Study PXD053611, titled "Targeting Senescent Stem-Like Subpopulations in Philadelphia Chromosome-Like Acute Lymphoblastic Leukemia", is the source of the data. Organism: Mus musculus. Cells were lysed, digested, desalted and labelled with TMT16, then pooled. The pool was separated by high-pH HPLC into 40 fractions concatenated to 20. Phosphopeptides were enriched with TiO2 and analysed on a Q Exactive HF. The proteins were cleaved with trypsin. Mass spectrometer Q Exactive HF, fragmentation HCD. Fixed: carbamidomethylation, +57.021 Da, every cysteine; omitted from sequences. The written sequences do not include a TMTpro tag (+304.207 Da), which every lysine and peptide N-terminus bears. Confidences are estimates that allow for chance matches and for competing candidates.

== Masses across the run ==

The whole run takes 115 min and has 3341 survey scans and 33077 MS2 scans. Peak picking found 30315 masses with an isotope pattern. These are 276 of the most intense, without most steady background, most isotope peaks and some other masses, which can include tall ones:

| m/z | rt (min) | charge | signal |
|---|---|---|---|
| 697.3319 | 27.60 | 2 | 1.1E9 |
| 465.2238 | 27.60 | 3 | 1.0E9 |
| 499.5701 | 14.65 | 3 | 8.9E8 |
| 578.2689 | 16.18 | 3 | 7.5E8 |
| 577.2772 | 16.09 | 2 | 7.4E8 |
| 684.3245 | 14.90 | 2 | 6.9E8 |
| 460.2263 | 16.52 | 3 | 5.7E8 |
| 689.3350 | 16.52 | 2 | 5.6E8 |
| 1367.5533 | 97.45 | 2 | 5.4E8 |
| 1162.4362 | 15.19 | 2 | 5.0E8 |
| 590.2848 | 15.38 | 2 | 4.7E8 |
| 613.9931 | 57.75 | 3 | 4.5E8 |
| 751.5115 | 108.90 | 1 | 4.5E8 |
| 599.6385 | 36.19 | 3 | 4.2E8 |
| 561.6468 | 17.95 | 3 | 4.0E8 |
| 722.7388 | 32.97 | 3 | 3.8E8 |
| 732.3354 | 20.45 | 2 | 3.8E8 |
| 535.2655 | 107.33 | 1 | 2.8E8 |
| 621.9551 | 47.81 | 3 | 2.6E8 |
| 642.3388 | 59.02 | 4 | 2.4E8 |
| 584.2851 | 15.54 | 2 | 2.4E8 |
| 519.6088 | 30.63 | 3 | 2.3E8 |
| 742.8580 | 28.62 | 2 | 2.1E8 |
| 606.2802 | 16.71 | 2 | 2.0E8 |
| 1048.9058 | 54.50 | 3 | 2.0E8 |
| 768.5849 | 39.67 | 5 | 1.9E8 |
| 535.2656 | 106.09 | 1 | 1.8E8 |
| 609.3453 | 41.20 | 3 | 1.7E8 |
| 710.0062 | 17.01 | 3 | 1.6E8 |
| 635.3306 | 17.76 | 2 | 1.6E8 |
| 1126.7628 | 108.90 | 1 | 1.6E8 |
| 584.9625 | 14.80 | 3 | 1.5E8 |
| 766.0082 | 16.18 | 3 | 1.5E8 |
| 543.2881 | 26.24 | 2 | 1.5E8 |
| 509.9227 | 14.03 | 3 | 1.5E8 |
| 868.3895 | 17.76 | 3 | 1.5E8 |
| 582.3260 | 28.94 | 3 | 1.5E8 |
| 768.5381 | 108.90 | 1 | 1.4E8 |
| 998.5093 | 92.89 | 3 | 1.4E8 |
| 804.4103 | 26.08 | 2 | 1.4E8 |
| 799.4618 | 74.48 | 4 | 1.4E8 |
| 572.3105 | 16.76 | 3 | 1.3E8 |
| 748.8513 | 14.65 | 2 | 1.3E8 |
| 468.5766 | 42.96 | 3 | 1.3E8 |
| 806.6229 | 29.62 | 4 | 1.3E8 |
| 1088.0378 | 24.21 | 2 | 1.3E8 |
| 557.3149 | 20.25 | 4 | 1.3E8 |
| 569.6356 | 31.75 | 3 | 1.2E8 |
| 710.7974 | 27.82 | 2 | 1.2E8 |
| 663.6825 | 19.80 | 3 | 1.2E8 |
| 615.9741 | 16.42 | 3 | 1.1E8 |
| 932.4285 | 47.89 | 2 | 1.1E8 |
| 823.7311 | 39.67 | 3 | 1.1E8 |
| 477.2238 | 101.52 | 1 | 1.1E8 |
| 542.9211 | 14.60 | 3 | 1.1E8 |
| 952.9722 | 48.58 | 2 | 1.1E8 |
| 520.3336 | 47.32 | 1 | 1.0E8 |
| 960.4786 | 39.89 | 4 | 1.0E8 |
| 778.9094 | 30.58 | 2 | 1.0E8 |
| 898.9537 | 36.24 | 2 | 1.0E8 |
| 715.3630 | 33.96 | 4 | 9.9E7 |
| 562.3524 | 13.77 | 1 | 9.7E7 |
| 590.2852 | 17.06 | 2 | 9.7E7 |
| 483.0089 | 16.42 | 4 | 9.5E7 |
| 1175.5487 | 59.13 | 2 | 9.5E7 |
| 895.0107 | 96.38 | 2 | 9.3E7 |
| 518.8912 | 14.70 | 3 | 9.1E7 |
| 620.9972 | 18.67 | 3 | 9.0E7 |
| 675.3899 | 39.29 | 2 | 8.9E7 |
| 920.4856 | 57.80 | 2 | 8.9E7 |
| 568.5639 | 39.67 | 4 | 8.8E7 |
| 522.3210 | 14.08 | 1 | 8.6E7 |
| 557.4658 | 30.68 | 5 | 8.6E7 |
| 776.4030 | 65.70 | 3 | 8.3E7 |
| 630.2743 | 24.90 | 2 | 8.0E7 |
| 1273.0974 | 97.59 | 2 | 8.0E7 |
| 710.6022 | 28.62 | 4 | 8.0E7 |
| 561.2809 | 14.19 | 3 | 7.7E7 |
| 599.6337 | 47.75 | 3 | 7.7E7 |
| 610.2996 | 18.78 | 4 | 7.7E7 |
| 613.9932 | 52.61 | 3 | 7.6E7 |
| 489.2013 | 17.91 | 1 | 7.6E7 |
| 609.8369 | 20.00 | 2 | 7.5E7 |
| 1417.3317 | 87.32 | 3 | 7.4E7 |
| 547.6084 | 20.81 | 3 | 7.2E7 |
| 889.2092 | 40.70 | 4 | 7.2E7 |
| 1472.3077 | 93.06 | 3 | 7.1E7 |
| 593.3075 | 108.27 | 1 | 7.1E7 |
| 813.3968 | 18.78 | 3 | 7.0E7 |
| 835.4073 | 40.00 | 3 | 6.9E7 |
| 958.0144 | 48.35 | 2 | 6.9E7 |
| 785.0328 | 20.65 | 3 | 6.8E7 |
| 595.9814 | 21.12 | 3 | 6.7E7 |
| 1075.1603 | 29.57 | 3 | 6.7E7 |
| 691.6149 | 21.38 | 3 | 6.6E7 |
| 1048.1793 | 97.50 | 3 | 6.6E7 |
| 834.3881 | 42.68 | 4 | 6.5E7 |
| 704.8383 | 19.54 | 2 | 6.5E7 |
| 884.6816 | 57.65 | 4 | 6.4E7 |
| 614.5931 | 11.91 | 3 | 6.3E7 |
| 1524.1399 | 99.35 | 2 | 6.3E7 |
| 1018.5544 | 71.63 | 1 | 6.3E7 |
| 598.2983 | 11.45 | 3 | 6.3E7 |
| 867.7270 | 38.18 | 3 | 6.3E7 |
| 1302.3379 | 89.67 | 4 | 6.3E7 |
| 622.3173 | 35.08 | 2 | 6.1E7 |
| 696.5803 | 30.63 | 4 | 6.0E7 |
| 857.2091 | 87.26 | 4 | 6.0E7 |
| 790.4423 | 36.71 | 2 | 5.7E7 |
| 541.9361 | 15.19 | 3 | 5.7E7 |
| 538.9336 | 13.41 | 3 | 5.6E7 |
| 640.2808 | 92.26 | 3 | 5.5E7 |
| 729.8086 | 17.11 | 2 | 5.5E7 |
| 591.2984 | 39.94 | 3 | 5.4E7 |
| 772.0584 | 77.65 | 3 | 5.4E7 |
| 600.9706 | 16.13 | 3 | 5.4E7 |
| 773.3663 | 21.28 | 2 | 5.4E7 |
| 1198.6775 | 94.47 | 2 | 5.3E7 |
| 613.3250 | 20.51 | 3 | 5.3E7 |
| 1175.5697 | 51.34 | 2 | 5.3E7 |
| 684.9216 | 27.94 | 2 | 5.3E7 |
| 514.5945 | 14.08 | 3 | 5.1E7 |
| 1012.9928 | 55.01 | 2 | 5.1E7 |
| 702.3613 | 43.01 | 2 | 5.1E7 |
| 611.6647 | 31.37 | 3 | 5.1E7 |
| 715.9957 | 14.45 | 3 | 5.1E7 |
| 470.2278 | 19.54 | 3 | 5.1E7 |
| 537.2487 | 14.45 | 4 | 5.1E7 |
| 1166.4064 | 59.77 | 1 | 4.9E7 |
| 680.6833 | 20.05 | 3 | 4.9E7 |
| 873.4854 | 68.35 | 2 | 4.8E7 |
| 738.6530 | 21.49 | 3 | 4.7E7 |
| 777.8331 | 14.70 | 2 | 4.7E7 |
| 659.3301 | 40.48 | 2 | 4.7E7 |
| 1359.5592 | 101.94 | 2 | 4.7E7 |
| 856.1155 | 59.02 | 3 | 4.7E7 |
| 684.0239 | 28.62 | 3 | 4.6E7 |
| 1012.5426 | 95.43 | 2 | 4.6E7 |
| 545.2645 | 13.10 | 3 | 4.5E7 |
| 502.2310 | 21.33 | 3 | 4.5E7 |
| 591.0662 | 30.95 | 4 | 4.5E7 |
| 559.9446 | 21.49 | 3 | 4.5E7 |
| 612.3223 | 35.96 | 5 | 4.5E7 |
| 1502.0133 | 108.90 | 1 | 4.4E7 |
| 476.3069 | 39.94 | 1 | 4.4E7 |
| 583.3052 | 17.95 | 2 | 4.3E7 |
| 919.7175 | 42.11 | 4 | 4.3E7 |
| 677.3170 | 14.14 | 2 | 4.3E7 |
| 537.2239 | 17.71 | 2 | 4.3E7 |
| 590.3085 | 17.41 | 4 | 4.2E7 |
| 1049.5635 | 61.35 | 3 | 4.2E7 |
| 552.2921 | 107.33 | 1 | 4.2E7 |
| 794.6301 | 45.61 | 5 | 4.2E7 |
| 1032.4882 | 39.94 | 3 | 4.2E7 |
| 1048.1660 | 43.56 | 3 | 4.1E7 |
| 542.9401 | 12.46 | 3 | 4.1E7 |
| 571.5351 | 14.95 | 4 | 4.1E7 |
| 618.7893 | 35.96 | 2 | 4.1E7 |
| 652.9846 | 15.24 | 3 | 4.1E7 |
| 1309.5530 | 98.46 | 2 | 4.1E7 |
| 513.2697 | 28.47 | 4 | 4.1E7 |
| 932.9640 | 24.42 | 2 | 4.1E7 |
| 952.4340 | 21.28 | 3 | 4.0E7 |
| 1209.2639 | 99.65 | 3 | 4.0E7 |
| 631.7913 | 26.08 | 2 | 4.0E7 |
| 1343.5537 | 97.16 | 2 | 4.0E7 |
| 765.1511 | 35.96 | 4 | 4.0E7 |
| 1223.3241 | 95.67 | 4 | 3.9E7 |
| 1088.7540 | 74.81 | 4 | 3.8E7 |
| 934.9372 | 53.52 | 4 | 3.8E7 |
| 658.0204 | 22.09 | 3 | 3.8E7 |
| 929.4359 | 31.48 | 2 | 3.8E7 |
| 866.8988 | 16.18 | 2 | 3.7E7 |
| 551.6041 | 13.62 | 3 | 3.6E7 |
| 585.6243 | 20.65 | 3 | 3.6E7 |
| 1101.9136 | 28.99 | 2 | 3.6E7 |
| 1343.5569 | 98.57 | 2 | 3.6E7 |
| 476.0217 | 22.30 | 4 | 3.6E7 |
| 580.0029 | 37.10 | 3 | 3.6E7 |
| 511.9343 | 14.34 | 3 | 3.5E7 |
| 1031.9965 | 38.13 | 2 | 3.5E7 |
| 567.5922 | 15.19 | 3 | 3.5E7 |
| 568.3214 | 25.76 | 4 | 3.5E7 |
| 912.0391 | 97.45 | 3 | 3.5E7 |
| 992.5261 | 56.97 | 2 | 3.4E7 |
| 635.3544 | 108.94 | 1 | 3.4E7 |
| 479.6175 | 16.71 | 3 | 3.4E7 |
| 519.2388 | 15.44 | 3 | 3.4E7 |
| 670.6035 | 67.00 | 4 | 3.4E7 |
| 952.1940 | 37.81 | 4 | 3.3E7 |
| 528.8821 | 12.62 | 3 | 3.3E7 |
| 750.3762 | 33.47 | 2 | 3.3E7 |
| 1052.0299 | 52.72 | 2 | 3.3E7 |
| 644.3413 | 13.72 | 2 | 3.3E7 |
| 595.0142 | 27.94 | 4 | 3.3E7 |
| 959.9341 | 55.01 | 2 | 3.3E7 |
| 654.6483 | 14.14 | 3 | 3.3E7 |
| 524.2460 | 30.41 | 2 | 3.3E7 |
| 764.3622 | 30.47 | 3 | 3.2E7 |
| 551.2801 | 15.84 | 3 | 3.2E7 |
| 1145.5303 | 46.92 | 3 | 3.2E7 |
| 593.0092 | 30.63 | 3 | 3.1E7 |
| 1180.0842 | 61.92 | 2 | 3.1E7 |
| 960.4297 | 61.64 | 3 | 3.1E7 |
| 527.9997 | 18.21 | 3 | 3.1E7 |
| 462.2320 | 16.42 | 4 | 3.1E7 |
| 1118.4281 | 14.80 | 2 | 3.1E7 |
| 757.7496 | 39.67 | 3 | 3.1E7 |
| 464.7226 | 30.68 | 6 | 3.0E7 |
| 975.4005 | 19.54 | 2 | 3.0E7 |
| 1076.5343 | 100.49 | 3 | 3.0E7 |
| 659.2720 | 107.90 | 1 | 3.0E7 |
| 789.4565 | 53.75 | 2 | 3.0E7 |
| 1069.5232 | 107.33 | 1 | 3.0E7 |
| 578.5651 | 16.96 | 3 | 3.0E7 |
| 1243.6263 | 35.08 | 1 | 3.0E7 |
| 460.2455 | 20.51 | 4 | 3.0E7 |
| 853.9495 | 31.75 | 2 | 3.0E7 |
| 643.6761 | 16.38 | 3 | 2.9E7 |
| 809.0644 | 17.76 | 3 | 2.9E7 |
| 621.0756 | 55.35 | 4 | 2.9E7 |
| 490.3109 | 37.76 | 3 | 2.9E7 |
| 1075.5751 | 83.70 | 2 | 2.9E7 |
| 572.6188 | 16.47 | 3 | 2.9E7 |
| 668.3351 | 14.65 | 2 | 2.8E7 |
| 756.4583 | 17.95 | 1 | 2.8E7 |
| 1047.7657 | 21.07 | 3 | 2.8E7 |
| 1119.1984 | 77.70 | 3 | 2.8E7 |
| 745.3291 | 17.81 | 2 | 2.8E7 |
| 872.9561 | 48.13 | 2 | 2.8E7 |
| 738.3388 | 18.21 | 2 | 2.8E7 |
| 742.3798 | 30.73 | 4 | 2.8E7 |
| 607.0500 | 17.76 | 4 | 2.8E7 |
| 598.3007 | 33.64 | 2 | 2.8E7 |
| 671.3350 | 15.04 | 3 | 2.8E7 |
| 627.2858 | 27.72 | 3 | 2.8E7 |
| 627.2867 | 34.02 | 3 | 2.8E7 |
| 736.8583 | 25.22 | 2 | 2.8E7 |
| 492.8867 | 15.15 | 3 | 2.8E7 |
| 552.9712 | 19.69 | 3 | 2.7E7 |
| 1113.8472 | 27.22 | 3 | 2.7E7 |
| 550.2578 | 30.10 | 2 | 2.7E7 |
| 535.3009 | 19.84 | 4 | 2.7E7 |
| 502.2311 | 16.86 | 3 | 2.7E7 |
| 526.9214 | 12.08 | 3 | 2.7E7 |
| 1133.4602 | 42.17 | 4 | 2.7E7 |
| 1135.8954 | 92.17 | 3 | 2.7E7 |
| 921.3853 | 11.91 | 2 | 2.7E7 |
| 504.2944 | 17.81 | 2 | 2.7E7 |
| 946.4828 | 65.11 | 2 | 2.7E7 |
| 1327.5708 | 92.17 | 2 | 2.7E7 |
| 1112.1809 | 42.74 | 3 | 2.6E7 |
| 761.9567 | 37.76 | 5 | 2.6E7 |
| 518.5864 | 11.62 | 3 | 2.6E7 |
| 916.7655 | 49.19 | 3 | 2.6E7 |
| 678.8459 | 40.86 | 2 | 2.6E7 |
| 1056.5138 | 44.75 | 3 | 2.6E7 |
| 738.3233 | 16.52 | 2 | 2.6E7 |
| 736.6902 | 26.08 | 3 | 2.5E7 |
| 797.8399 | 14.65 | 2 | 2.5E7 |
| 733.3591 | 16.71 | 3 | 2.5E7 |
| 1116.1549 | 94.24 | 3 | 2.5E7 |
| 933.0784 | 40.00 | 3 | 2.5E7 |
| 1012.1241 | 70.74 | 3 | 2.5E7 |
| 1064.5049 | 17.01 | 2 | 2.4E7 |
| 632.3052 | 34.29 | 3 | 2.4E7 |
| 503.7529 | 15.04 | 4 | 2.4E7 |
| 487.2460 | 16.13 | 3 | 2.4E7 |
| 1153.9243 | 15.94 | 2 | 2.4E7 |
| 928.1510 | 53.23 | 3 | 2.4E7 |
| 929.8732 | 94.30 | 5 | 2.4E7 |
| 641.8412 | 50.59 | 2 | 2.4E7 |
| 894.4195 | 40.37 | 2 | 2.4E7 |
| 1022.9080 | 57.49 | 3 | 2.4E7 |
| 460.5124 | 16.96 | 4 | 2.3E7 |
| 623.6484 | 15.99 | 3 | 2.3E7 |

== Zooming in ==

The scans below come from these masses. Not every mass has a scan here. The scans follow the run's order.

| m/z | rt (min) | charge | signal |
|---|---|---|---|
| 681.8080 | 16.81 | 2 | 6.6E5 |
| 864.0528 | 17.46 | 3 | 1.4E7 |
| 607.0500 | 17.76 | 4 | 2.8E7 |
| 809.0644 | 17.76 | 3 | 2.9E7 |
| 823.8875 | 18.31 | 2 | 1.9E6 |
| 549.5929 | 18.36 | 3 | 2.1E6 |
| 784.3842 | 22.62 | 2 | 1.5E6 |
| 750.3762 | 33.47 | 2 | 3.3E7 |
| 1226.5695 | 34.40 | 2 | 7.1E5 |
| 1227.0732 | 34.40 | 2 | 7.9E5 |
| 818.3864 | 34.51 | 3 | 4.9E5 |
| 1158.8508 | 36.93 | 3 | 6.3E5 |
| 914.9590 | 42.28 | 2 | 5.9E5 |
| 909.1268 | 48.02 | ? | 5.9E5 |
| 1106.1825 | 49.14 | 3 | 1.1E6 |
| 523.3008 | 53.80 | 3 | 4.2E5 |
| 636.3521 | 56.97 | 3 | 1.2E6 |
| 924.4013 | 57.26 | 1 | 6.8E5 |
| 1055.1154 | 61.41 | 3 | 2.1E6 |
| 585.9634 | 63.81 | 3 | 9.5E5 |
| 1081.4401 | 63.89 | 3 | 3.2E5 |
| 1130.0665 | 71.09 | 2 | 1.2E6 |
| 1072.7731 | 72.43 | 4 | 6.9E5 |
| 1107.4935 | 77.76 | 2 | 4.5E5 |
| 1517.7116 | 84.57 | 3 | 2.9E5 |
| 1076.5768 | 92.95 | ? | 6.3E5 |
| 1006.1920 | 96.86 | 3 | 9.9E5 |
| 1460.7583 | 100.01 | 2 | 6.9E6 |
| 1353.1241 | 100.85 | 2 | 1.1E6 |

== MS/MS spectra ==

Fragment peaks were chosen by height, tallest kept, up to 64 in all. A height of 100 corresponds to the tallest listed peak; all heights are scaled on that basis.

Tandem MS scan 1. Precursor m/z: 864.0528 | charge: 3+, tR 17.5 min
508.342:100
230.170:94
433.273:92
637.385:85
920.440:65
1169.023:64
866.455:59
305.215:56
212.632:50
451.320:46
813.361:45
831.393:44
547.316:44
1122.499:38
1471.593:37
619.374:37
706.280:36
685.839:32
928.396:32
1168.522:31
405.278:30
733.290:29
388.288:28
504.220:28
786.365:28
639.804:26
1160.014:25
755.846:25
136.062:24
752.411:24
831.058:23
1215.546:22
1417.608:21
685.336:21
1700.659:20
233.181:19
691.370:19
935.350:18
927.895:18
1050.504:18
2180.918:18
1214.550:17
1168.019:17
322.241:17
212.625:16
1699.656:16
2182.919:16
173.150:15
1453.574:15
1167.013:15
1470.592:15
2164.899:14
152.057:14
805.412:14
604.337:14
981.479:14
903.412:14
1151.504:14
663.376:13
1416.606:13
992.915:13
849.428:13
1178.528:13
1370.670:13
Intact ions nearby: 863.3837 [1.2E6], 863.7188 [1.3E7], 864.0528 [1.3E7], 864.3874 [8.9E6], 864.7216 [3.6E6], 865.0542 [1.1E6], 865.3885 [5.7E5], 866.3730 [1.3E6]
Peak labels: {"451.320": "y1", "508.342": "y2", "637.385": "y3", "752.411": "y4", "866.455": "y5", "981.479": "y6", "433.273": "b1", "547.316": "b2", "604.337": "b3", "691.370": "b4", "805.412": "b5", "920.440": "b6", "1122.499": "b8", "639.804": "b9++", "619.374": "y3-H2O", "849.428": "y5-NH3", "1050.504": "y7-H3PO4", "685.336": "y9-H3PO4++", "786.365": "y11-H3PO4++", "903.412": "b6-NH3", "755.846": "b11-H3PO4++", "813.361": "b12-H3PO4++", "927.895": "b14-H3PO4++", "405.278": "a1", "663.376": "a4", "831.058": "prec-H3PO4+++", "305.215": "whole tag", "685.839": "y9-H3PO4++ M+1", "831.393": "prec-H3PO4+++ M+1", "928.396": "b14-H3PO4++ M+1"}
Hits:
#1 QNGSNDSDRYS(+79.97)DNDEGK via the M+1 peak - 99%

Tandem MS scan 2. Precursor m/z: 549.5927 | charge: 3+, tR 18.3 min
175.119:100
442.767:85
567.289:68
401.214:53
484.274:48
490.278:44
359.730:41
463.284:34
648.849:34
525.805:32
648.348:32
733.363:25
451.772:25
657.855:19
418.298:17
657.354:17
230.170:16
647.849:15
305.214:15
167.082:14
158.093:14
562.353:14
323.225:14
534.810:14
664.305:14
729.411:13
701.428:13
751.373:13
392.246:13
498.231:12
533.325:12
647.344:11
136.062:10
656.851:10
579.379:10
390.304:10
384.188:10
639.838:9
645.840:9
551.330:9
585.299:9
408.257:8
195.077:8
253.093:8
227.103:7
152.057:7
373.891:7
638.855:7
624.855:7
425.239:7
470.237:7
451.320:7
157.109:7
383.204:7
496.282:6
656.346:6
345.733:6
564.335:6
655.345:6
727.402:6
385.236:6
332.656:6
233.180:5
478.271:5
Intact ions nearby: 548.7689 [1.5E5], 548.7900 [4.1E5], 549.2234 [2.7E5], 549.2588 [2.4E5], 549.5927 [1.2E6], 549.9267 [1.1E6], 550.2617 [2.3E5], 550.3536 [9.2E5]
Peak labels: {"175.119": "y1", "401.214": "y3", "392.246": "b1", "463.284": "b2", "562.353": "b3", "359.730": "b4++", "408.257": "b5++", "157.109": "y1-H2O", "158.093": "y1-NH3", "383.204": "y3-H2O", "384.188": "y3-NH3", "470.237": "y4-H3PO4", "567.289": "y5-H3PO4", "701.428": "b4-NH3", "442.767": "b6-H3PO4++", "227.103": "internal PE", "305.214": "whole tag"}
Hits:
#1 SAVRPS(+79.97)PS(+79.97)PER - 99%

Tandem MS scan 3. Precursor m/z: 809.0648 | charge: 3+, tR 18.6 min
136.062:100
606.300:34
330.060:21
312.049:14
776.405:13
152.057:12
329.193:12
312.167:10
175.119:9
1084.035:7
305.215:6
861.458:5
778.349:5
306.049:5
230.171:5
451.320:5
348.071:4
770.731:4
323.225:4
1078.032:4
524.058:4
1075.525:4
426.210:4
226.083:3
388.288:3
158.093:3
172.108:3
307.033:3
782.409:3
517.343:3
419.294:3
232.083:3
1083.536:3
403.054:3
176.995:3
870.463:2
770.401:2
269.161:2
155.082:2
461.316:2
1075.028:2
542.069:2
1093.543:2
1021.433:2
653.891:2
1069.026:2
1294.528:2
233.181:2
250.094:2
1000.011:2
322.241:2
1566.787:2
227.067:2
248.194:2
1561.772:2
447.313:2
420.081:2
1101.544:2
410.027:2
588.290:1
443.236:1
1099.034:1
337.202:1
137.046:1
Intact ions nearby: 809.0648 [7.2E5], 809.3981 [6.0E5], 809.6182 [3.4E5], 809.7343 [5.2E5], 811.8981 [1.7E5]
Peak labels: {"175.119": "y1", "329.193": "y3", "443.236": "y4", "606.300": "y5", "778.349": "y7", "1021.433": "y9", "1294.528": "y12", "461.316": "b1", "447.313": "b2++", "158.093": "y1-NH3", "312.167": "y3-NH3", "426.210": "y4-NH3", "517.343": "b4-H3PO4++", "653.891": "b7-H3PO4++", "861.458": "b11-H3PO4++", "1000.011": "b13-H3PO4++", "776.405": "prec-H3PO4+++", "305.215": "whole tag"}
Hits:
#1 RKAS(+79.97)GSENEGDYNPGR - 98%

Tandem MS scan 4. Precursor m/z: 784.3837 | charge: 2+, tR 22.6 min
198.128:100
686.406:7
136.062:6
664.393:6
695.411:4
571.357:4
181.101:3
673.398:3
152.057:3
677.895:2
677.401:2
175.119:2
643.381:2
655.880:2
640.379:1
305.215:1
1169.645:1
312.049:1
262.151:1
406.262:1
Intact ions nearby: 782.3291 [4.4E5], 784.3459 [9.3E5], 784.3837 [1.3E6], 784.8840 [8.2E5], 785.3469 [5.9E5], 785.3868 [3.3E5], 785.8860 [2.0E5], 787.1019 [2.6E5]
Peak labels: {"175.119": "y1", "262.151": "y2", "571.357": "y5", "406.262": "b1", "640.379": "y6-H3PO4", "305.215": "whole tag"}
Hits:
#1 TTS(+79.97)RS(+79.97)PVLSR - 50%
#2 TT(+79.97)SRS(+79.97)PVLSR - 35%

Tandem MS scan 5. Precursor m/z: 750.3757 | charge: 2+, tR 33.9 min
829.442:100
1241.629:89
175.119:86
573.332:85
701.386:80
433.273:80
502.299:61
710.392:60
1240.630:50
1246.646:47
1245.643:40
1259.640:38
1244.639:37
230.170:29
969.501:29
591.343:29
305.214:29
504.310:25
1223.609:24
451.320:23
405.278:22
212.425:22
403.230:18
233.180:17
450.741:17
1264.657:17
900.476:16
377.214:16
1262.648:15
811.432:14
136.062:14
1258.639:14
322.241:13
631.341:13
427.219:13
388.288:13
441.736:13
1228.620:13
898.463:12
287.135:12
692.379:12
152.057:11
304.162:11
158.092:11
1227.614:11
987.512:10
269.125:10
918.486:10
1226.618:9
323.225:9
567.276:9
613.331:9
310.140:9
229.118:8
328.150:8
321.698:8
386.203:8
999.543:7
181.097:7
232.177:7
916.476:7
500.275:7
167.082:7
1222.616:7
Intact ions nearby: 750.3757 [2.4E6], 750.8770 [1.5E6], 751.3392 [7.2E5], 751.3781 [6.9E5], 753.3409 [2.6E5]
Peak labels: {"175.119": "y1", "304.162": "y2", "403.230": "y3", "502.299": "y4", "631.341": "y5", "829.442": "y7", "433.273": "b1", "504.310": "b2", "158.092": "y1-NH3", "287.135": "y2-NH3", "386.203": "y3-NH3", "613.331": "y5-H2O", "811.432": "y7-H2O", "898.463": "y8-H3PO4", "969.501": "y9-H3PO4", "573.332": "b3-H3PO4", "900.476": "b6-H3PO4", "999.543": "b7-H3PO4", "405.278": "a1", "701.386": "prec-H3PO4++", "229.118": "internal EV", "310.140": "internal PTE-H2O", "328.150": "internal PTE", "427.219": "internal PTEV", "305.214": "whole tag"}
Hits:
#1 QAS(+79.97)PTEVVER - 90%
#2 QASPT(+79.97)EVVER - 5%

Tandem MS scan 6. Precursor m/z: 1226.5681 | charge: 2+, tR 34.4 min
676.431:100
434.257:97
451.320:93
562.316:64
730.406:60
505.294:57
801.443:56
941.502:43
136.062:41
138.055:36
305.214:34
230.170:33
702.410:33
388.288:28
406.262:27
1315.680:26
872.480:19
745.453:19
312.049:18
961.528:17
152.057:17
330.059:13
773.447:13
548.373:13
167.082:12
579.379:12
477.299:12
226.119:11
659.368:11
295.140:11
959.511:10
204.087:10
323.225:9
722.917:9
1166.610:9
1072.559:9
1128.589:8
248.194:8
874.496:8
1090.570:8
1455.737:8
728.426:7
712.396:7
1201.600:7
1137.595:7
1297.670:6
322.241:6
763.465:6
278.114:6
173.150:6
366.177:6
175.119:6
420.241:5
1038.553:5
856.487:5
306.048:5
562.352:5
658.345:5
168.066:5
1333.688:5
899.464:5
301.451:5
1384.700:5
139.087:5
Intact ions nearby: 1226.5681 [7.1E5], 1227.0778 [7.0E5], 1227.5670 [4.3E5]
Peak labels: {"451.320": "y1", "579.379": "y2", "676.431": "y3", "434.257": "b1", "505.294": "b2", "562.316": "b3", "659.368": "b4", "730.406": "b5", "801.443": "b6", "872.480": "b7", "562.352": "y2-NH3", "745.453": "y4-H3PO4", "874.496": "y5-H3PO4", "961.528": "y6-H3PO4", "1090.570": "y7-H3PO4", "1315.680": "y9-H3PO4", "658.345": "y9-H3PO4++", "712.396": "b5-H2O", "941.502": "b8-H3PO4", "1038.553": "b9-H3PO4", "1166.610": "b10-H3PO4", "406.262": "a1", "477.299": "a2", "702.410": "a5", "773.447": "a6", "226.119": "internal PQ", "305.214": "whole tag"}
Hits:
#1 EAGPAAAS(+79.97)PQESES(+79.97)PQK - 70%
#2 EAGPAAAS(+79.97)PQES(+79.97)ESPQK - 30%

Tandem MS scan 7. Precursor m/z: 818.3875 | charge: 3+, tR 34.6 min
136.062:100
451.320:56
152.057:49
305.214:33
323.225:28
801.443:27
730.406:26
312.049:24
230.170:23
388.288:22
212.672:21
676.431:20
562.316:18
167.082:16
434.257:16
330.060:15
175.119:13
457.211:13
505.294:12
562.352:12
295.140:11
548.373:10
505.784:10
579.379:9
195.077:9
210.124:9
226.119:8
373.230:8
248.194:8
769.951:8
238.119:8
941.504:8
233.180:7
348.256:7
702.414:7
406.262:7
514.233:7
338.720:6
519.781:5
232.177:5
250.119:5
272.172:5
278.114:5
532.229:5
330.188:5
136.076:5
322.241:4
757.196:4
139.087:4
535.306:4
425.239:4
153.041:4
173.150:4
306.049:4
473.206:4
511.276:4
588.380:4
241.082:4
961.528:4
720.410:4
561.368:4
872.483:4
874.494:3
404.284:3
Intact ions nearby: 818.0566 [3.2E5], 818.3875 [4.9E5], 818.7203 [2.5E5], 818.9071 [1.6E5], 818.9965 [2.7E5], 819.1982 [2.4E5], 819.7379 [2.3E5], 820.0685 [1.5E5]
Peak labels: {"451.320": "y1", "579.379": "y2", "676.431": "y3", "338.720": "y3++", "434.257": "b1", "505.294": "b2", "562.316": "b3", "730.406": "b5", "801.443": "b6", "872.483": "b7", "561.368": "y2-H2O", "562.352": "y2-NH3", "373.230": "y4-H3PO4++", "874.494": "y5-H3PO4", "961.528": "y6-H3PO4", "941.504": "b8-H3PO4", "406.262": "a1", "702.414": "a5", "226.119": "internal AGP", "305.214": "whole tag"}
Hits:
#1 EAGPAAAS(+79.97)PQESES(+79.97)PQK via the M+1 peak - 95%

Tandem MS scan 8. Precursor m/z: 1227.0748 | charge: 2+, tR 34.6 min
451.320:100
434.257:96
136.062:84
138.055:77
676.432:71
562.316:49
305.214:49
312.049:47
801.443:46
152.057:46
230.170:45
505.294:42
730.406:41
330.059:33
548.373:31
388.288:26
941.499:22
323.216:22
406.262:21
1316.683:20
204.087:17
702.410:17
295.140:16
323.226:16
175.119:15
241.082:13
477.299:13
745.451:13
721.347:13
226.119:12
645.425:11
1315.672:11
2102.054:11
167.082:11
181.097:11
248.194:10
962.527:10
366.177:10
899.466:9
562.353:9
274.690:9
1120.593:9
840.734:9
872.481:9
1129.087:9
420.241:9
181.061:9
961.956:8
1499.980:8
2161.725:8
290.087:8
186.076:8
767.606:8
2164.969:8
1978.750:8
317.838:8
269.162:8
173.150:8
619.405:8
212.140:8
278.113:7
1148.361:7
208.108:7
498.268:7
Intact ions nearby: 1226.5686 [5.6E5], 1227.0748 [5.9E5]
Peak labels: {"451.320": "y1", "676.432": "y3", "434.257": "b1", "505.294": "b2", "562.316": "b3", "730.406": "b5", "801.443": "b6", "872.481": "b7", "562.353": "y2-NH3", "745.451": "y4-H3PO4", "1315.672": "y9-H3PO4", "941.499": "b8-H3PO4", "406.262": "a1", "477.299": "a2", "702.410": "a5", "226.119": "internal AGP", "305.214": "whole tag", "1316.683": "y9-H3PO4 M+1"}
Hits:
#1 EAGPAAAS(+79.97)PQESES(+79.97)PQK via the M+1 peak - 90%

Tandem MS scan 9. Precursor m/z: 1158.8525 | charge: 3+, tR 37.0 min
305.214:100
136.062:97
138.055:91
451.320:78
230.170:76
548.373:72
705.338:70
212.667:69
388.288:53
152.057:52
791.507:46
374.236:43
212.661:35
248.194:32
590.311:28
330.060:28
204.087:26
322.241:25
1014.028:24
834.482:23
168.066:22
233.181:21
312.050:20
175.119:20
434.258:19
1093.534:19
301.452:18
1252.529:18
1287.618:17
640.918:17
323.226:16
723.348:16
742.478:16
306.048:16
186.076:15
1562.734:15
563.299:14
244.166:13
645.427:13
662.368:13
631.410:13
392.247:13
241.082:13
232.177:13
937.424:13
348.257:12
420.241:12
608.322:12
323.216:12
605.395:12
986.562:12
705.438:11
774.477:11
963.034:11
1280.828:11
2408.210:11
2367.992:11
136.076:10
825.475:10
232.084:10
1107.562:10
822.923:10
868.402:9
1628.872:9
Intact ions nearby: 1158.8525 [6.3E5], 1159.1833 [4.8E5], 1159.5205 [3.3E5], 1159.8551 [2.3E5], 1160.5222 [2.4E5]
Peak labels: {"451.320": "y1", "791.507": "y4", "1280.828": "y6", "640.918": "y6++", "705.438": "y7++", "834.482": "y9++", "1014.028": "y12++", "392.247": "b1", "774.477": "y4-NH3", "825.475": "y9-H2O++", "1287.618": "y17-H3PO4++", "590.311": "b3-H3PO4", "705.338": "b4-H3PO4", "868.402": "b5-H3PO4", "136.076": "immonium Y", "305.214": "whole tag"}
Hits:
#1 ST(+79.97)DDYS(+79.97)EADEDDEEEGKPSRK - 35%
#2 S(+79.97)TDDYS(+79.97)EADEDDEEEGKPSRK - 35%
#3 STDDY(+79.97)S(+79.97)EADEDDEEEGKPSRK - 30%

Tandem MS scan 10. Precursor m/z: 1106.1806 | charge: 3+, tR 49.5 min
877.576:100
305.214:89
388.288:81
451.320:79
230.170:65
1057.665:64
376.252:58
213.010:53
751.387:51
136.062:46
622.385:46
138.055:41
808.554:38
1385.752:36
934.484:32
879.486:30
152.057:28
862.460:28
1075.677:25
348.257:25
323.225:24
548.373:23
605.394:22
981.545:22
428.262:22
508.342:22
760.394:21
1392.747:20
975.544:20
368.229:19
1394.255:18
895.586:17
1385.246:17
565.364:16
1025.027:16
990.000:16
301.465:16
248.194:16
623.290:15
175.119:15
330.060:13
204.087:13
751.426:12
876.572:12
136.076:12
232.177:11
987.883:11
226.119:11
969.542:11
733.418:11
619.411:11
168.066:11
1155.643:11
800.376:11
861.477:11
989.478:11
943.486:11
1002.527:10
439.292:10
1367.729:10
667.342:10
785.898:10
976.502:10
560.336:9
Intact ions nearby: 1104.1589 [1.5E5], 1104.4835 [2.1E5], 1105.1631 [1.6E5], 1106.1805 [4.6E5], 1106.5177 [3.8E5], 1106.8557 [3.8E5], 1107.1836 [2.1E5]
Peak labels: {"451.320": "y1", "508.342": "y2", "565.364": "y3", "622.385": "y4", "751.426": "y5", "879.486": "y6", "800.376": "y12++", "376.252": "b1", "808.554": "b2", "975.544": "b3", "733.418": "y5-H2O", "861.477": "y6-H2O", "862.460": "y6-NH3", "976.502": "y7-H2O", "667.342": "y10-H3PO4++", "751.387": "y12-H3PO4++", "877.576": "b3-H3PO4", "439.292": "b3-H3PO4++", "1075.677": "b5-H3PO4", "1155.643": "b5-H2O", "348.257": "a1", "305.214": "whole tag"}
Hits:
#1 AKS(+79.97)PTPS(+79.97)LS(+79.97)PARNS(+79.97)DQEGGGK - 60%
#2 AKS(+79.97)PT(+79.97)PSLS(+79.97)PARNS(+79.97)DQEGGGK - 20%
#3 AKSPT(+79.97)PS(+79.97)LS(+79.97)PARNS(+79.97)DQEGGGK - 10%
#4 AKS(+79.97)PT(+79.97)PS(+79.97)LSPARNS(+79.97)DQEGGGK - 5%

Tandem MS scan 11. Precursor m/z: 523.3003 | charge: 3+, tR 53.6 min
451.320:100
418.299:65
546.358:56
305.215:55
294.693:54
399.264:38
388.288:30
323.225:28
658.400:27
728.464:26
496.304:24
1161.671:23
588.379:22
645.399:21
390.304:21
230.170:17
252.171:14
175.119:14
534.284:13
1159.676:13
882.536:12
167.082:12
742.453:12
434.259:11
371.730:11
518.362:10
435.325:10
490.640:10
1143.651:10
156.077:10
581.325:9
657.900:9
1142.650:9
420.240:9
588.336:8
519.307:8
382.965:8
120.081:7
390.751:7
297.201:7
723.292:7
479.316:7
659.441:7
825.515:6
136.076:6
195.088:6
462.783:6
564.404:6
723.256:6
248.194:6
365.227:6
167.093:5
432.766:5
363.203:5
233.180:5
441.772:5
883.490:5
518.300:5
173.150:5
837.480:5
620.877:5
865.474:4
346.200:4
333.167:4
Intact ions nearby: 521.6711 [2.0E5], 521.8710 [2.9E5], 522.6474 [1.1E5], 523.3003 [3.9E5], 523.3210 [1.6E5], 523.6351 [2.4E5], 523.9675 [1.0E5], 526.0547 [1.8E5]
Peak labels: {"451.320": "y1", "588.379": "y2", "294.693": "y2++", "645.399": "y3", "742.453": "y4", "371.730": "y4++", "418.299": "b1", "546.358": "b2", "659.441": "b3", "462.783": "y6-H3PO4++", "728.464": "b4-H3PO4", "825.515": "b5-H3PO4", "882.536": "b6-H3PO4", "390.304": "a1", "518.362": "a2", "490.640": "prec-H3PO4+++", "167.093": "internal GH-CO", "195.088": "internal GH", "305.215": "whole tag"}
Hits:
#1 LQLS(+79.97)PGHK - 99%

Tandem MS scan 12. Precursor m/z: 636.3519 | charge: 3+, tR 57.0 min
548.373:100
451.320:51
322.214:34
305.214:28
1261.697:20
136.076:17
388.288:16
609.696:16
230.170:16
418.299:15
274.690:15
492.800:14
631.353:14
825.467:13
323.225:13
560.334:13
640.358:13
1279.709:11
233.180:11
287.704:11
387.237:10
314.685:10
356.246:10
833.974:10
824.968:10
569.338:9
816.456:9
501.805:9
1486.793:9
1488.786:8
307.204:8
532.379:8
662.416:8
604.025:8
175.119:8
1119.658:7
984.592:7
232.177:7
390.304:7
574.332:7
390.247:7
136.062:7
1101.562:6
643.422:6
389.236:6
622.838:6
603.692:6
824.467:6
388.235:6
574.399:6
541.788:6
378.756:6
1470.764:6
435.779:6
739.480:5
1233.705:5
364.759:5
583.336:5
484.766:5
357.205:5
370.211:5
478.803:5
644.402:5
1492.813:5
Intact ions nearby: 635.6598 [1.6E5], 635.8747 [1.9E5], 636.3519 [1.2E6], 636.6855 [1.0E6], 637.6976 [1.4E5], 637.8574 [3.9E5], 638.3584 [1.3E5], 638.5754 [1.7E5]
Peak labels: {"451.320": "y1", "548.373": "y2", "274.690": "y2++", "662.416": "y3", "418.299": "b1", "574.399": "b2", "287.704": "b2++", "484.766": "b5++", "541.788": "b6++", "644.402": "y3-H2O", "643.422": "b3-H3PO4", "322.214": "b3-H3PO4++", "378.756": "b4-H3PO4++", "435.779": "b5-H3PO4++", "984.592": "b6-H3PO4", "492.800": "b6-H3PO4++", "574.332": "b7-H3PO4++", "1261.697": "b8-H3PO4", "631.353": "b8-H3PO4++", "390.304": "a1", "603.692": "prec-H3PO4+++", "136.076": "immonium Y", "305.214": "whole tag", "604.025": "prec-H3PO4+++ M+1"}
Hits:
#1 LRS(+79.97)INNYNPK - 99%

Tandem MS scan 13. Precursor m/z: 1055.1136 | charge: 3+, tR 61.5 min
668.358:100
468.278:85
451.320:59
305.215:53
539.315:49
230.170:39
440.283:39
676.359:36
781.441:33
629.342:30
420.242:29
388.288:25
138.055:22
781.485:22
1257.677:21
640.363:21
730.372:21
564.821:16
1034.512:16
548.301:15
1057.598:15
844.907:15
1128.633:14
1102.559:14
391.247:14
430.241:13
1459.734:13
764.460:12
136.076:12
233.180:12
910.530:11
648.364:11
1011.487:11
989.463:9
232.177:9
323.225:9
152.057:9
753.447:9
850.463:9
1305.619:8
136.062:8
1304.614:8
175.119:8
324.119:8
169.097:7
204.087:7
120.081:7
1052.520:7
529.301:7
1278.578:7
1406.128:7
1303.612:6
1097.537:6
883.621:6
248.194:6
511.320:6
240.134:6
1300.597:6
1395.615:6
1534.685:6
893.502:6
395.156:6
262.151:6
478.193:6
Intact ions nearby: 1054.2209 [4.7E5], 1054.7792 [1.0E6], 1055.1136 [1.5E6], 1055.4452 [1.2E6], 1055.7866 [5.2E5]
Peak labels: {"451.320": "y1", "781.485": "y4", "391.247": "y4++", "910.530": "y5", "1057.598": "y6", "529.301": "y6++", "1128.633": "y7", "564.821": "y7++", "1257.677": "y8", "629.342": "y8++", "1459.734": "y10", "730.372": "y10++", "844.907": "y12++", "468.278": "b1", "539.315": "b2", "668.358": "b3", "781.441": "b4", "764.460": "y4-NH3", "893.502": "y5-NH3", "850.463": "b5-H3PO4", "440.283": "a1", "511.320": "a2", "640.363": "a3", "753.447": "a4", "120.081": "immonium F", "136.076": "immonium Y", "305.215": "whole tag"}
Hits:
#1 YAEIS(+79.97)S(+79.97)DEDNDSDEAFESSRK via the M+1 peak - 85%
#2 YAEIS(+79.97)S(+79.97)DEDN(+0.98)DSDEAFESSRK - 15%

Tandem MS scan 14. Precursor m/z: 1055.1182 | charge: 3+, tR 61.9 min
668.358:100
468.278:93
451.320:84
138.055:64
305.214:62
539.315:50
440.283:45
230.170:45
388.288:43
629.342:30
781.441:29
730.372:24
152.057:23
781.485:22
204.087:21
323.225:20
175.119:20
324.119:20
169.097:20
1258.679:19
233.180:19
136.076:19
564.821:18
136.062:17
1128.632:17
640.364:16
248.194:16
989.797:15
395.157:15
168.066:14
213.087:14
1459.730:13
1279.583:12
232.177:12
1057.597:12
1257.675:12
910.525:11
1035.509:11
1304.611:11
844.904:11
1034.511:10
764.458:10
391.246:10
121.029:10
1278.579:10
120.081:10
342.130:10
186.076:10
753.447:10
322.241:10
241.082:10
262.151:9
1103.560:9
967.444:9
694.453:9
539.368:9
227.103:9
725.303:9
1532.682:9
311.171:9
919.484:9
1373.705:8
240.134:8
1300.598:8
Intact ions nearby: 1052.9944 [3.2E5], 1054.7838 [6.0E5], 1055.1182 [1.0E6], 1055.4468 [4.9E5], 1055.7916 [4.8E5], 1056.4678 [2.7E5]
Peak labels: {"451.320": "y1", "694.453": "y3", "781.485": "y4", "391.246": "y4++", "910.525": "y5", "1057.597": "y6", "1128.632": "y7", "564.821": "y7++", "1257.675": "y8", "629.342": "y8++", "1459.730": "y10", "730.372": "y10++", "844.904": "y12++", "468.278": "b1", "539.315": "b2", "668.358": "b3", "781.441": "b4", "764.458": "y4-NH3", "440.283": "a1", "640.364": "a3", "753.447": "a4", "120.081": "immonium F", "136.076": "immonium Y", "305.214": "whole tag", "1258.679": "y8 M+1"}
Hits:
#1 YAEIS(+79.97)S(+79.97)DEDNDSDEAFESSRK via the M+1 peak - 98%

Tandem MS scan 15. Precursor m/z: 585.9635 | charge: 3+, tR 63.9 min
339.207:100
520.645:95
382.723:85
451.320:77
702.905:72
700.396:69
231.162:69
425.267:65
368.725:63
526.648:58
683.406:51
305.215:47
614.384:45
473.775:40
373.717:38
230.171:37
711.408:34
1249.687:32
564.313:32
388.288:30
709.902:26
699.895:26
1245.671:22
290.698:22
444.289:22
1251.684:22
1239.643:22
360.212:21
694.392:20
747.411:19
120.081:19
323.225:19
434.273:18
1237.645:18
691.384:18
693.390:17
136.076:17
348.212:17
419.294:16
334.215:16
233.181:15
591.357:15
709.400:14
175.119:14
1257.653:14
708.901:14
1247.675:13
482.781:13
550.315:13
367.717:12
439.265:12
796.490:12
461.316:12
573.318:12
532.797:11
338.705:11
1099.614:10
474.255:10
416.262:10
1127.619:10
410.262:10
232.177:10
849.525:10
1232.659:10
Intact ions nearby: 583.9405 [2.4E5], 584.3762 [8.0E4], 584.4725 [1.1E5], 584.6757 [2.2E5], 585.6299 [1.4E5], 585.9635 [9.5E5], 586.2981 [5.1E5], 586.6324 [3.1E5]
Peak labels: {"451.320": "y1", "614.384": "y2", "461.316": "b1", "231.162": "b1++", "683.406": "y3-H3PO4", "796.490": "y4-H3PO4", "591.357": "b2-NH3", "339.207": "b3-H3PO4++", "382.723": "b4-H3PO4++", "439.265": "b5-H3PO4++", "120.081": "immonium F", "136.076": "immonium Y", "305.215": "whole tag"}
Hits:
#1 RFS(+79.97)SLS(+79.97)YK - 70%
#2 RFSS(+79.97)LS(+79.97)YK - 25%

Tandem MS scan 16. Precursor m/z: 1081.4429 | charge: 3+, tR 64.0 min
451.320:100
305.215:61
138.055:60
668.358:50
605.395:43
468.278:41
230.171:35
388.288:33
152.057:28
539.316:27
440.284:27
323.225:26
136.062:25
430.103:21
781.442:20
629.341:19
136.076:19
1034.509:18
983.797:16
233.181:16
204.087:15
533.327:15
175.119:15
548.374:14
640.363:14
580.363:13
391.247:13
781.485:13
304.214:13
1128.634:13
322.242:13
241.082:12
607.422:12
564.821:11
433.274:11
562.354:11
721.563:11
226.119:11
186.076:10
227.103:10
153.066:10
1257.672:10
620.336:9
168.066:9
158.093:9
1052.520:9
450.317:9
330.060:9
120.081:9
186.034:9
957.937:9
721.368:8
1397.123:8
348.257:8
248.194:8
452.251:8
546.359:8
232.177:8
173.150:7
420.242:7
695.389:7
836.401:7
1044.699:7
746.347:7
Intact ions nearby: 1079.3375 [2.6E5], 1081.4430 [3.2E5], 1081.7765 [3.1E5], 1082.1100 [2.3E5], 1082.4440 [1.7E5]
Peak labels: {"451.320": "y1", "607.422": "y2", "304.214": "y2++", "781.485": "y4", "391.247": "y4++", "1128.634": "y7", "564.821": "y7++", "1257.672": "y8", "629.341": "y8++", "468.278": "b1", "539.316": "b2", "668.358": "b3", "781.442": "b4", "620.336": "y8-H2O++", "721.368": "y10-H3PO4++", "957.937": "y14-H3PO4++", "440.284": "a1", "640.363": "a3", "120.081": "immonium F", "136.076": "immonium Y", "305.215": "whole tag"}
Hits:
#1 YAEIS(+79.97)S(+79.97)DEDNDS(+79.97)DEAFESSRK - 90%

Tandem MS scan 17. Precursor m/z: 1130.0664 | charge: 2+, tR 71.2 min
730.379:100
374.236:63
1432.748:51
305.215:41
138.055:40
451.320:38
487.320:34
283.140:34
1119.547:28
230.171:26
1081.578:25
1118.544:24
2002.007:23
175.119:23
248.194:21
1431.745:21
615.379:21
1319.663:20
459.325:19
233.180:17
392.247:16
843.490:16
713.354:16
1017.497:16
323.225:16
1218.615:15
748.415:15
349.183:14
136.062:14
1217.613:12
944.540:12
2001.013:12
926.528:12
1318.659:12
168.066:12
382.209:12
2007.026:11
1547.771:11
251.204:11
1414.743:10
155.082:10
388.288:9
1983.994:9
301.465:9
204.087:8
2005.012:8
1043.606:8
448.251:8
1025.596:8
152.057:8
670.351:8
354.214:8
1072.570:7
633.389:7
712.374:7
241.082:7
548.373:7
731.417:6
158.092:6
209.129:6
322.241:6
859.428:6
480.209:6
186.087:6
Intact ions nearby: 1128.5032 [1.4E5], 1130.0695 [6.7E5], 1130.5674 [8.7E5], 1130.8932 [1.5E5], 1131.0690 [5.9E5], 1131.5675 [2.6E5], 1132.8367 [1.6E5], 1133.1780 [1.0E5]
Peak labels: {"175.119": "y1", "349.183": "y3", "448.251": "y4", "730.379": "y7", "859.428": "y8", "1017.497": "y10", "1118.544": "y11", "1217.613": "y12", "1318.659": "y13", "1431.745": "y14", "713.354": "b3", "158.092": "y1-NH3", "712.374": "y7-H2O", "487.320": "b2-H3PO4", "615.379": "b3-H3PO4", "843.490": "b5-H3PO4", "944.540": "b6-H3PO4", "1043.606": "b7-H3PO4", "283.140": "internal PGQ", "382.209": "internal PGQV", "305.215": "whole tag", "1119.547": "y11 M+1", "1218.615": "y12 M+1"}
Hits:
#1 S(+79.97)IQDLTVTGTEPGQVSSR - 98%

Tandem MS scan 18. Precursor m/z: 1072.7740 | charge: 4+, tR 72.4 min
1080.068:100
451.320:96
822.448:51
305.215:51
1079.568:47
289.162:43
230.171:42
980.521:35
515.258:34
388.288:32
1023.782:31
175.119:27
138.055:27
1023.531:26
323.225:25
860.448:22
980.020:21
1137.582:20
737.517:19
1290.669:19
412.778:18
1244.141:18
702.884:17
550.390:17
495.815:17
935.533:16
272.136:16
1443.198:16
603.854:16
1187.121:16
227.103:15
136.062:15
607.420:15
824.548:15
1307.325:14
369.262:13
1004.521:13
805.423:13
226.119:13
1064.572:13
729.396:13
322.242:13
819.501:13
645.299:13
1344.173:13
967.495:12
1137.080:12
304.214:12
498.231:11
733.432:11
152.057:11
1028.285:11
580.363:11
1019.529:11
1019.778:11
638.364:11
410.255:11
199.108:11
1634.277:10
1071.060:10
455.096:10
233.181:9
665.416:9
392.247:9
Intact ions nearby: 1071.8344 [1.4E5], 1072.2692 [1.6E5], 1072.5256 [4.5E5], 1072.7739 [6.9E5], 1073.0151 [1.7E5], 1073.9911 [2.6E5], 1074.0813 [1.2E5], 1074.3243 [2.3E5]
Peak labels: {"175.119": "y1", "289.162": "y2", "515.258": "y4", "822.448": "y7", "935.533": "y8", "1064.572": "y9", "1290.669": "y11", "980.020": "y17++", "1079.568": "y19++", "1137.080": "y20++", "737.517": "b1", "369.262": "b1++", "824.548": "b2", "412.778": "b2++", "272.136": "y2-NH3", "498.231": "y4-NH3", "805.423": "y7-NH3", "1071.060": "y19-NH3++", "495.815": "b4-H3PO4++", "603.854": "b6-H3PO4++", "305.215": "whole tag", "980.521": "y17++ M+1", "1080.068": "y19++ M+1", "1137.582": "y20++ M+1"}
Hits:
#1 KSPS(+79.97)SES(+79.97)EAENVDAQPQSTVRPEEIPPIPENR via the M+2 peak - 60%
#2 KSPS(+79.97)S(+79.97)ESEAENVDAQPQSTVRPEEIPPIPENR via the M+2 peak - 20%
#3 KSPSS(+79.97)ES(+79.97)EAENVDAQPQSTVRPEEIPPIPENR via the M+2 peak - 5%

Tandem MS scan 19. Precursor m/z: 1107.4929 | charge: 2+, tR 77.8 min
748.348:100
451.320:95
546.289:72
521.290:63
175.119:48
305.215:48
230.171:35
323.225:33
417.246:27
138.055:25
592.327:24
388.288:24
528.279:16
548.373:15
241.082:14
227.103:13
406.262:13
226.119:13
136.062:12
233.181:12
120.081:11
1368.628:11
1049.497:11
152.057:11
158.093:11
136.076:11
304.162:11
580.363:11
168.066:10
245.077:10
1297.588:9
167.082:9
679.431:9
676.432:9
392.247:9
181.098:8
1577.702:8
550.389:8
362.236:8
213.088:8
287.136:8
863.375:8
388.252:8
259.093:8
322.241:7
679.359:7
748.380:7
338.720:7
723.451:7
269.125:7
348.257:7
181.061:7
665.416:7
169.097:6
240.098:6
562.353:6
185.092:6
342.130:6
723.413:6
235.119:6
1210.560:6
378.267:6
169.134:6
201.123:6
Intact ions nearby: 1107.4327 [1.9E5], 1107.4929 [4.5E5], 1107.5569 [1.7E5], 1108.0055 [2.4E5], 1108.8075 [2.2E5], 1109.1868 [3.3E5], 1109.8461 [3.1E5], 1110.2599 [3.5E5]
Peak labels: {"175.119": "y1", "304.162": "y2", "417.246": "y3", "546.289": "y4", "748.348": "y6", "863.375": "y7", "1210.560": "y10", "1297.588": "y11", "1368.628": "y12", "406.262": "b1", "521.290": "b2", "592.327": "b3", "679.359": "b4", "158.093": "y1-NH3", "287.136": "y2-NH3", "528.279": "y4-H2O", "748.380": "b5-H3PO4", "378.267": "a1", "245.077": "internal DE", "120.081": "immonium F", "305.215": "whole tag"}
Hits:
#1 TDASS(+79.97)ASSFLDSDELER - 95%

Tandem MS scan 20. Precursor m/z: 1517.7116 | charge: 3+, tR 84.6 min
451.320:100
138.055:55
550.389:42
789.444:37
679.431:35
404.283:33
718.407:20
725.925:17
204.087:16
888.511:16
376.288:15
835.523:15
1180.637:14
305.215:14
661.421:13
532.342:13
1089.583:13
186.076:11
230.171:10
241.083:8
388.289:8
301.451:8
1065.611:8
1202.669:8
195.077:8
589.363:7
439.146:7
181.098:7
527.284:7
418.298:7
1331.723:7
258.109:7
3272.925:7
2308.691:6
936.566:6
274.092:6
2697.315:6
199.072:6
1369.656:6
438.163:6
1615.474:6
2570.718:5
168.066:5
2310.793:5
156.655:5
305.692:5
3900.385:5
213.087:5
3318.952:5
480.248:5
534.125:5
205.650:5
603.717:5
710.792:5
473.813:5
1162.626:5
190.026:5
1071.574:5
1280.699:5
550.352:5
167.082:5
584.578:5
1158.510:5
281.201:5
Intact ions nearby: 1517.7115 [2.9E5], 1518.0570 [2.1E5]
Peak labels: {"451.320": "y1", "550.389": "y2", "679.431": "y3", "835.523": "y5", "936.566": "y6", "1065.611": "y7", "1180.637": "y8", "404.283": "b1", "532.342": "b2", "589.363": "b3", "718.407": "b4", "789.444": "b5", "888.511": "b6", "1089.583": "b8", "1202.669": "b9", "661.421": "y3-H2O", "1162.626": "y8-H2O", "1071.574": "b8-H2O", "376.288": "a1", "258.109": "internal QE", "305.215": "whole tag"}
Hits:
#1 VQGEAVSNIQENT(+79.97)QTPTVQEESEEEEVDETGVEVK via the M+2 peak - 90%

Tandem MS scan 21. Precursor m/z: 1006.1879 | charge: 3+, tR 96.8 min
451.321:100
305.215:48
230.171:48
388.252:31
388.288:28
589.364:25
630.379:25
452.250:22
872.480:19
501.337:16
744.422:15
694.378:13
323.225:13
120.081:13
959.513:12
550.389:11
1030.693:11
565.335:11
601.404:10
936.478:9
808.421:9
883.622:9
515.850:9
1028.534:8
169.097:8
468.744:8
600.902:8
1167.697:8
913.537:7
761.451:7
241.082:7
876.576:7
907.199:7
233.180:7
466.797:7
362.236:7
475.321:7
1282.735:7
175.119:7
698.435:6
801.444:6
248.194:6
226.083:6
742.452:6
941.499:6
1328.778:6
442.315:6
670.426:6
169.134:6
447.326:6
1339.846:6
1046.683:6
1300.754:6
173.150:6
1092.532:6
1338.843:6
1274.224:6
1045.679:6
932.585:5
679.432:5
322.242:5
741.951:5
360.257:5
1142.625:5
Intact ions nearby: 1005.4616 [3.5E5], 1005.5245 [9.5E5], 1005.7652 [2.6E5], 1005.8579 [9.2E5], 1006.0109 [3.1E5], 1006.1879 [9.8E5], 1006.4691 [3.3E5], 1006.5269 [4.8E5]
Peak labels: {"451.321": "y1", "883.622": "y2", "442.315": "y2++", "1030.693": "y3", "515.850": "y3++", "600.902": "y5++", "452.250": "b1", "565.335": "b2", "694.378": "b3", "808.421": "b4", "936.478": "b5", "501.337": "b2-CH4SO", "630.379": "b3-CH4SO", "744.422": "b4-CH4SO", "872.480": "b5-CH4SO", "959.513": "b6-CH4SO", "1092.532": "b7-H3PO4", "120.081": "immonium F", "305.215": "whole tag", "601.404": "y5++ M+1"}
Hits:
#1 M(+15.99)LENQSS(+79.97)LLS(+79.97)GSSGIFKK via the M+2 peak - 15%
#2 M(+15.99)LENQS(+79.97)SLLS(+79.97)GSSGIFKK via the M+2 peak - 15%
#3 M(+15.99)LENQSS(+79.97)LLSGSS(+79.97)GIFKK via the M+2 peak - 10%
#4 M(+15.99)LENQS(+79.97)SLLSGSS(+79.97)GIFKK via the M+2 peak - 10%

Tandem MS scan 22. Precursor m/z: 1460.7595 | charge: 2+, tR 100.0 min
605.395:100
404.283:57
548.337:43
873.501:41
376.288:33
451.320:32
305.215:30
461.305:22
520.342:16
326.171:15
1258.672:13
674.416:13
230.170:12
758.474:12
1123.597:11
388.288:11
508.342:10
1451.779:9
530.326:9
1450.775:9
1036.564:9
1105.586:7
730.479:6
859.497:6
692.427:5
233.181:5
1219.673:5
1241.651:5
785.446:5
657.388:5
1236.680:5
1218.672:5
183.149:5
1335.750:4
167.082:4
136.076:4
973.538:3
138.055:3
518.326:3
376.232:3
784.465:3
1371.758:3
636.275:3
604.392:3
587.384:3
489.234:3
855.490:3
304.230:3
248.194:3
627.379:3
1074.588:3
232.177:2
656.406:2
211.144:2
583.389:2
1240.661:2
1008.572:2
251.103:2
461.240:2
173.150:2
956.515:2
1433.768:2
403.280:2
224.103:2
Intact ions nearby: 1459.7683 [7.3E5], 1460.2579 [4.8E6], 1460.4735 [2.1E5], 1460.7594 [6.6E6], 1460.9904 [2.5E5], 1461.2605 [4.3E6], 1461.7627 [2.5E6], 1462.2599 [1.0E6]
Peak labels: {"451.320": "y1", "508.342": "y2", "605.395": "y3", "404.283": "b1", "461.305": "b2", "548.337": "b3", "758.474": "b5", "873.501": "b6", "1036.564": "b7", "1123.597": "b8", "1236.680": "b9", "1335.750": "b10", "1450.775": "b11", "587.384": "y3-H2O", "674.416": "y4-H3PO4", "859.497": "y6-H3PO4", "973.538": "y7-H3PO4", "1074.588": "y8-H3PO4", "1258.672": "y10-H3PO4", "1371.758": "y11-H3PO4", "530.326": "b3-H2O", "627.379": "b4-H2O", "855.490": "b6-H2O", "1105.586": "b8-H2O", "1218.672": "b9-H2O", "376.288": "a1", "520.342": "a3", "730.479": "a5", "1008.572": "a7", "183.149": "internal PL-CO", "211.144": "internal PL", "251.103": "internal YS", "326.171": "internal PLD", "489.234": "internal PLDY", "136.076": "immonium Y", "305.215": "whole tag", "1219.673": "b9-H2O M+1", "1451.779": "b11 M+1"}
Hits:
#1 VGSPLDYSLVDLPSTNGQS(+79.97)PGK via the M+1 peak - 98%

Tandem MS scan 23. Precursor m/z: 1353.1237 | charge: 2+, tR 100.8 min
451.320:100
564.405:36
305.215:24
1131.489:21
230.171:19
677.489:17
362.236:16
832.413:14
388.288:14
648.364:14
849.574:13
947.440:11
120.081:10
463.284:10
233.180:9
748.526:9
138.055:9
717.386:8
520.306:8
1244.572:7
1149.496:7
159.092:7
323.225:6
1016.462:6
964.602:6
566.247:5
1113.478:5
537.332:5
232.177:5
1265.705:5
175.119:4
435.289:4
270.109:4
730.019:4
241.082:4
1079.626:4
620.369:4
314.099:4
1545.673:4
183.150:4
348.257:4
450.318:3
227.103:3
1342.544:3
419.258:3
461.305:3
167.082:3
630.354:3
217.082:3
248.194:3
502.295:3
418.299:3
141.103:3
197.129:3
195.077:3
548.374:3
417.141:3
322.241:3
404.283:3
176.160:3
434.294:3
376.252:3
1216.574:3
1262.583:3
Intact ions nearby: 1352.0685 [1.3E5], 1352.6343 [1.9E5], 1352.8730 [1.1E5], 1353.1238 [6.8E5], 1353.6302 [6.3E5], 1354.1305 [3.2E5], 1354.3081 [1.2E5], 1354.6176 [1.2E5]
Peak labels: {"451.320": "y1", "564.405": "y2", "677.489": "y3", "748.526": "y4", "849.574": "y5", "964.602": "y6", "1079.626": "y7", "1265.705": "y8", "362.236": "b1", "463.284": "b2", "520.306": "b3", "648.364": "b4", "434.294": "y1-NH3", "502.295": "b3-H2O", "630.354": "b4-H2O", "717.386": "b5-H3PO4", "832.413": "b6-H3PO4", "947.440": "b7-H3PO4", "1342.544": "b10-H3PO4", "435.289": "a2", "620.369": "a4", "217.082": "internal DT", "417.141": "internal WDD", "159.092": "immonium W", "305.215": "whole tag"}
Hits:
#1 GTGQS(+79.97)DDS(+79.97)DIWDDTALIK - 99%

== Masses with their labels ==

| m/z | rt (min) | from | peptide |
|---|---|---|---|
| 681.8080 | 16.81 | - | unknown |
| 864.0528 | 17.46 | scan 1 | QNGSNDSDRYS(+79.97)DNDEGK via the M+1 peak |
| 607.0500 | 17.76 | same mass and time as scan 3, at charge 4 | RKAS(+79.97)GSENEGDYNPGR |
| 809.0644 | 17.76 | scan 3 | RKAS(+79.97)GSENEGDYNPGR |
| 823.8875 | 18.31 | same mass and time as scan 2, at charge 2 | SAVRPS(+79.97)PS(+79.97)PER |
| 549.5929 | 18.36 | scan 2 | SAVRPS(+79.97)PS(+79.97)PER |
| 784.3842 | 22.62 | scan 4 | TTS(+79.97)RS(+79.97)PVLSR (site uncertain) |
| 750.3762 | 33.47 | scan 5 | QAS(+79.97)PTEVVER (site uncertain) |
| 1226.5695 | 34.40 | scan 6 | EAGPAAAS(+79.97)PQESES(+79.97)PQK (site uncertain) |
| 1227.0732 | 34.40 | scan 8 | EAGPAAAS(+79.97)PQESES(+79.97)PQK via the M+1 peak |
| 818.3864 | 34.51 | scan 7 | EAGPAAAS(+79.97)PQESES(+79.97)PQK via the M+1 peak |
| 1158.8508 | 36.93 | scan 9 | ST(+79.97)DDYS(+79.97)EADEDDEEEGKPSRK (site uncertain) |
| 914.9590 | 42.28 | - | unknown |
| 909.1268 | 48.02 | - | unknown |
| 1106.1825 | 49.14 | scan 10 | AKS(+79.97)PTPS(+79.97)LS(+79.97)PARNS(+79.97)DQEGGGK (site uncertain) |
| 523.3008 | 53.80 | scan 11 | LQLS(+79.97)PGHK |
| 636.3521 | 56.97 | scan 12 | LRS(+79.97)INNYNPK |
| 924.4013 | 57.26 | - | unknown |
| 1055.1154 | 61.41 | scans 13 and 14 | YAEIS(+79.97)S(+79.97)DEDNDSDEAFESSRK via the M+1 peak |
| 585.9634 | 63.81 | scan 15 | RFS(+79.97)SLS(+79.97)YK (site uncertain) |
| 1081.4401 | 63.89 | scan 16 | YAEIS(+79.97)S(+79.97)DEDNDS(+79.97)DEAFESSRK |
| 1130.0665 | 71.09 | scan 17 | S(+79.97)IQDLTVTGTEPGQVSSR |
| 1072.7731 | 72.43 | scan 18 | KSPS(+79.97)SES(+79.97)EAENVDAQPQSTVRPEEIPPIPENR via the M+2 peak (site uncertain) |
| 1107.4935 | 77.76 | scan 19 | TDASS(+79.97)ASSFLDSDELER |
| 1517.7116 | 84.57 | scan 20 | VQGEAVSNIQENT(+79.97)QTPTVQEESEEEEVDETGVEVK via the M+2 peak |
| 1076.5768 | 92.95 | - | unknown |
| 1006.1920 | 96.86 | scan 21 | M(+15.99)LENQSS(+79.97)LLS(+79.97)GSSGIFKK via the M+2 peak (only a guess) |
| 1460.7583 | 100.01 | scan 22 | VGSPLDYSLVDLPSTNGQS(+79.97)PGK via the M+1 peak |
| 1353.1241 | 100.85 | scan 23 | GTGQS(+79.97)DDS(+79.97)DIWDDTALIK |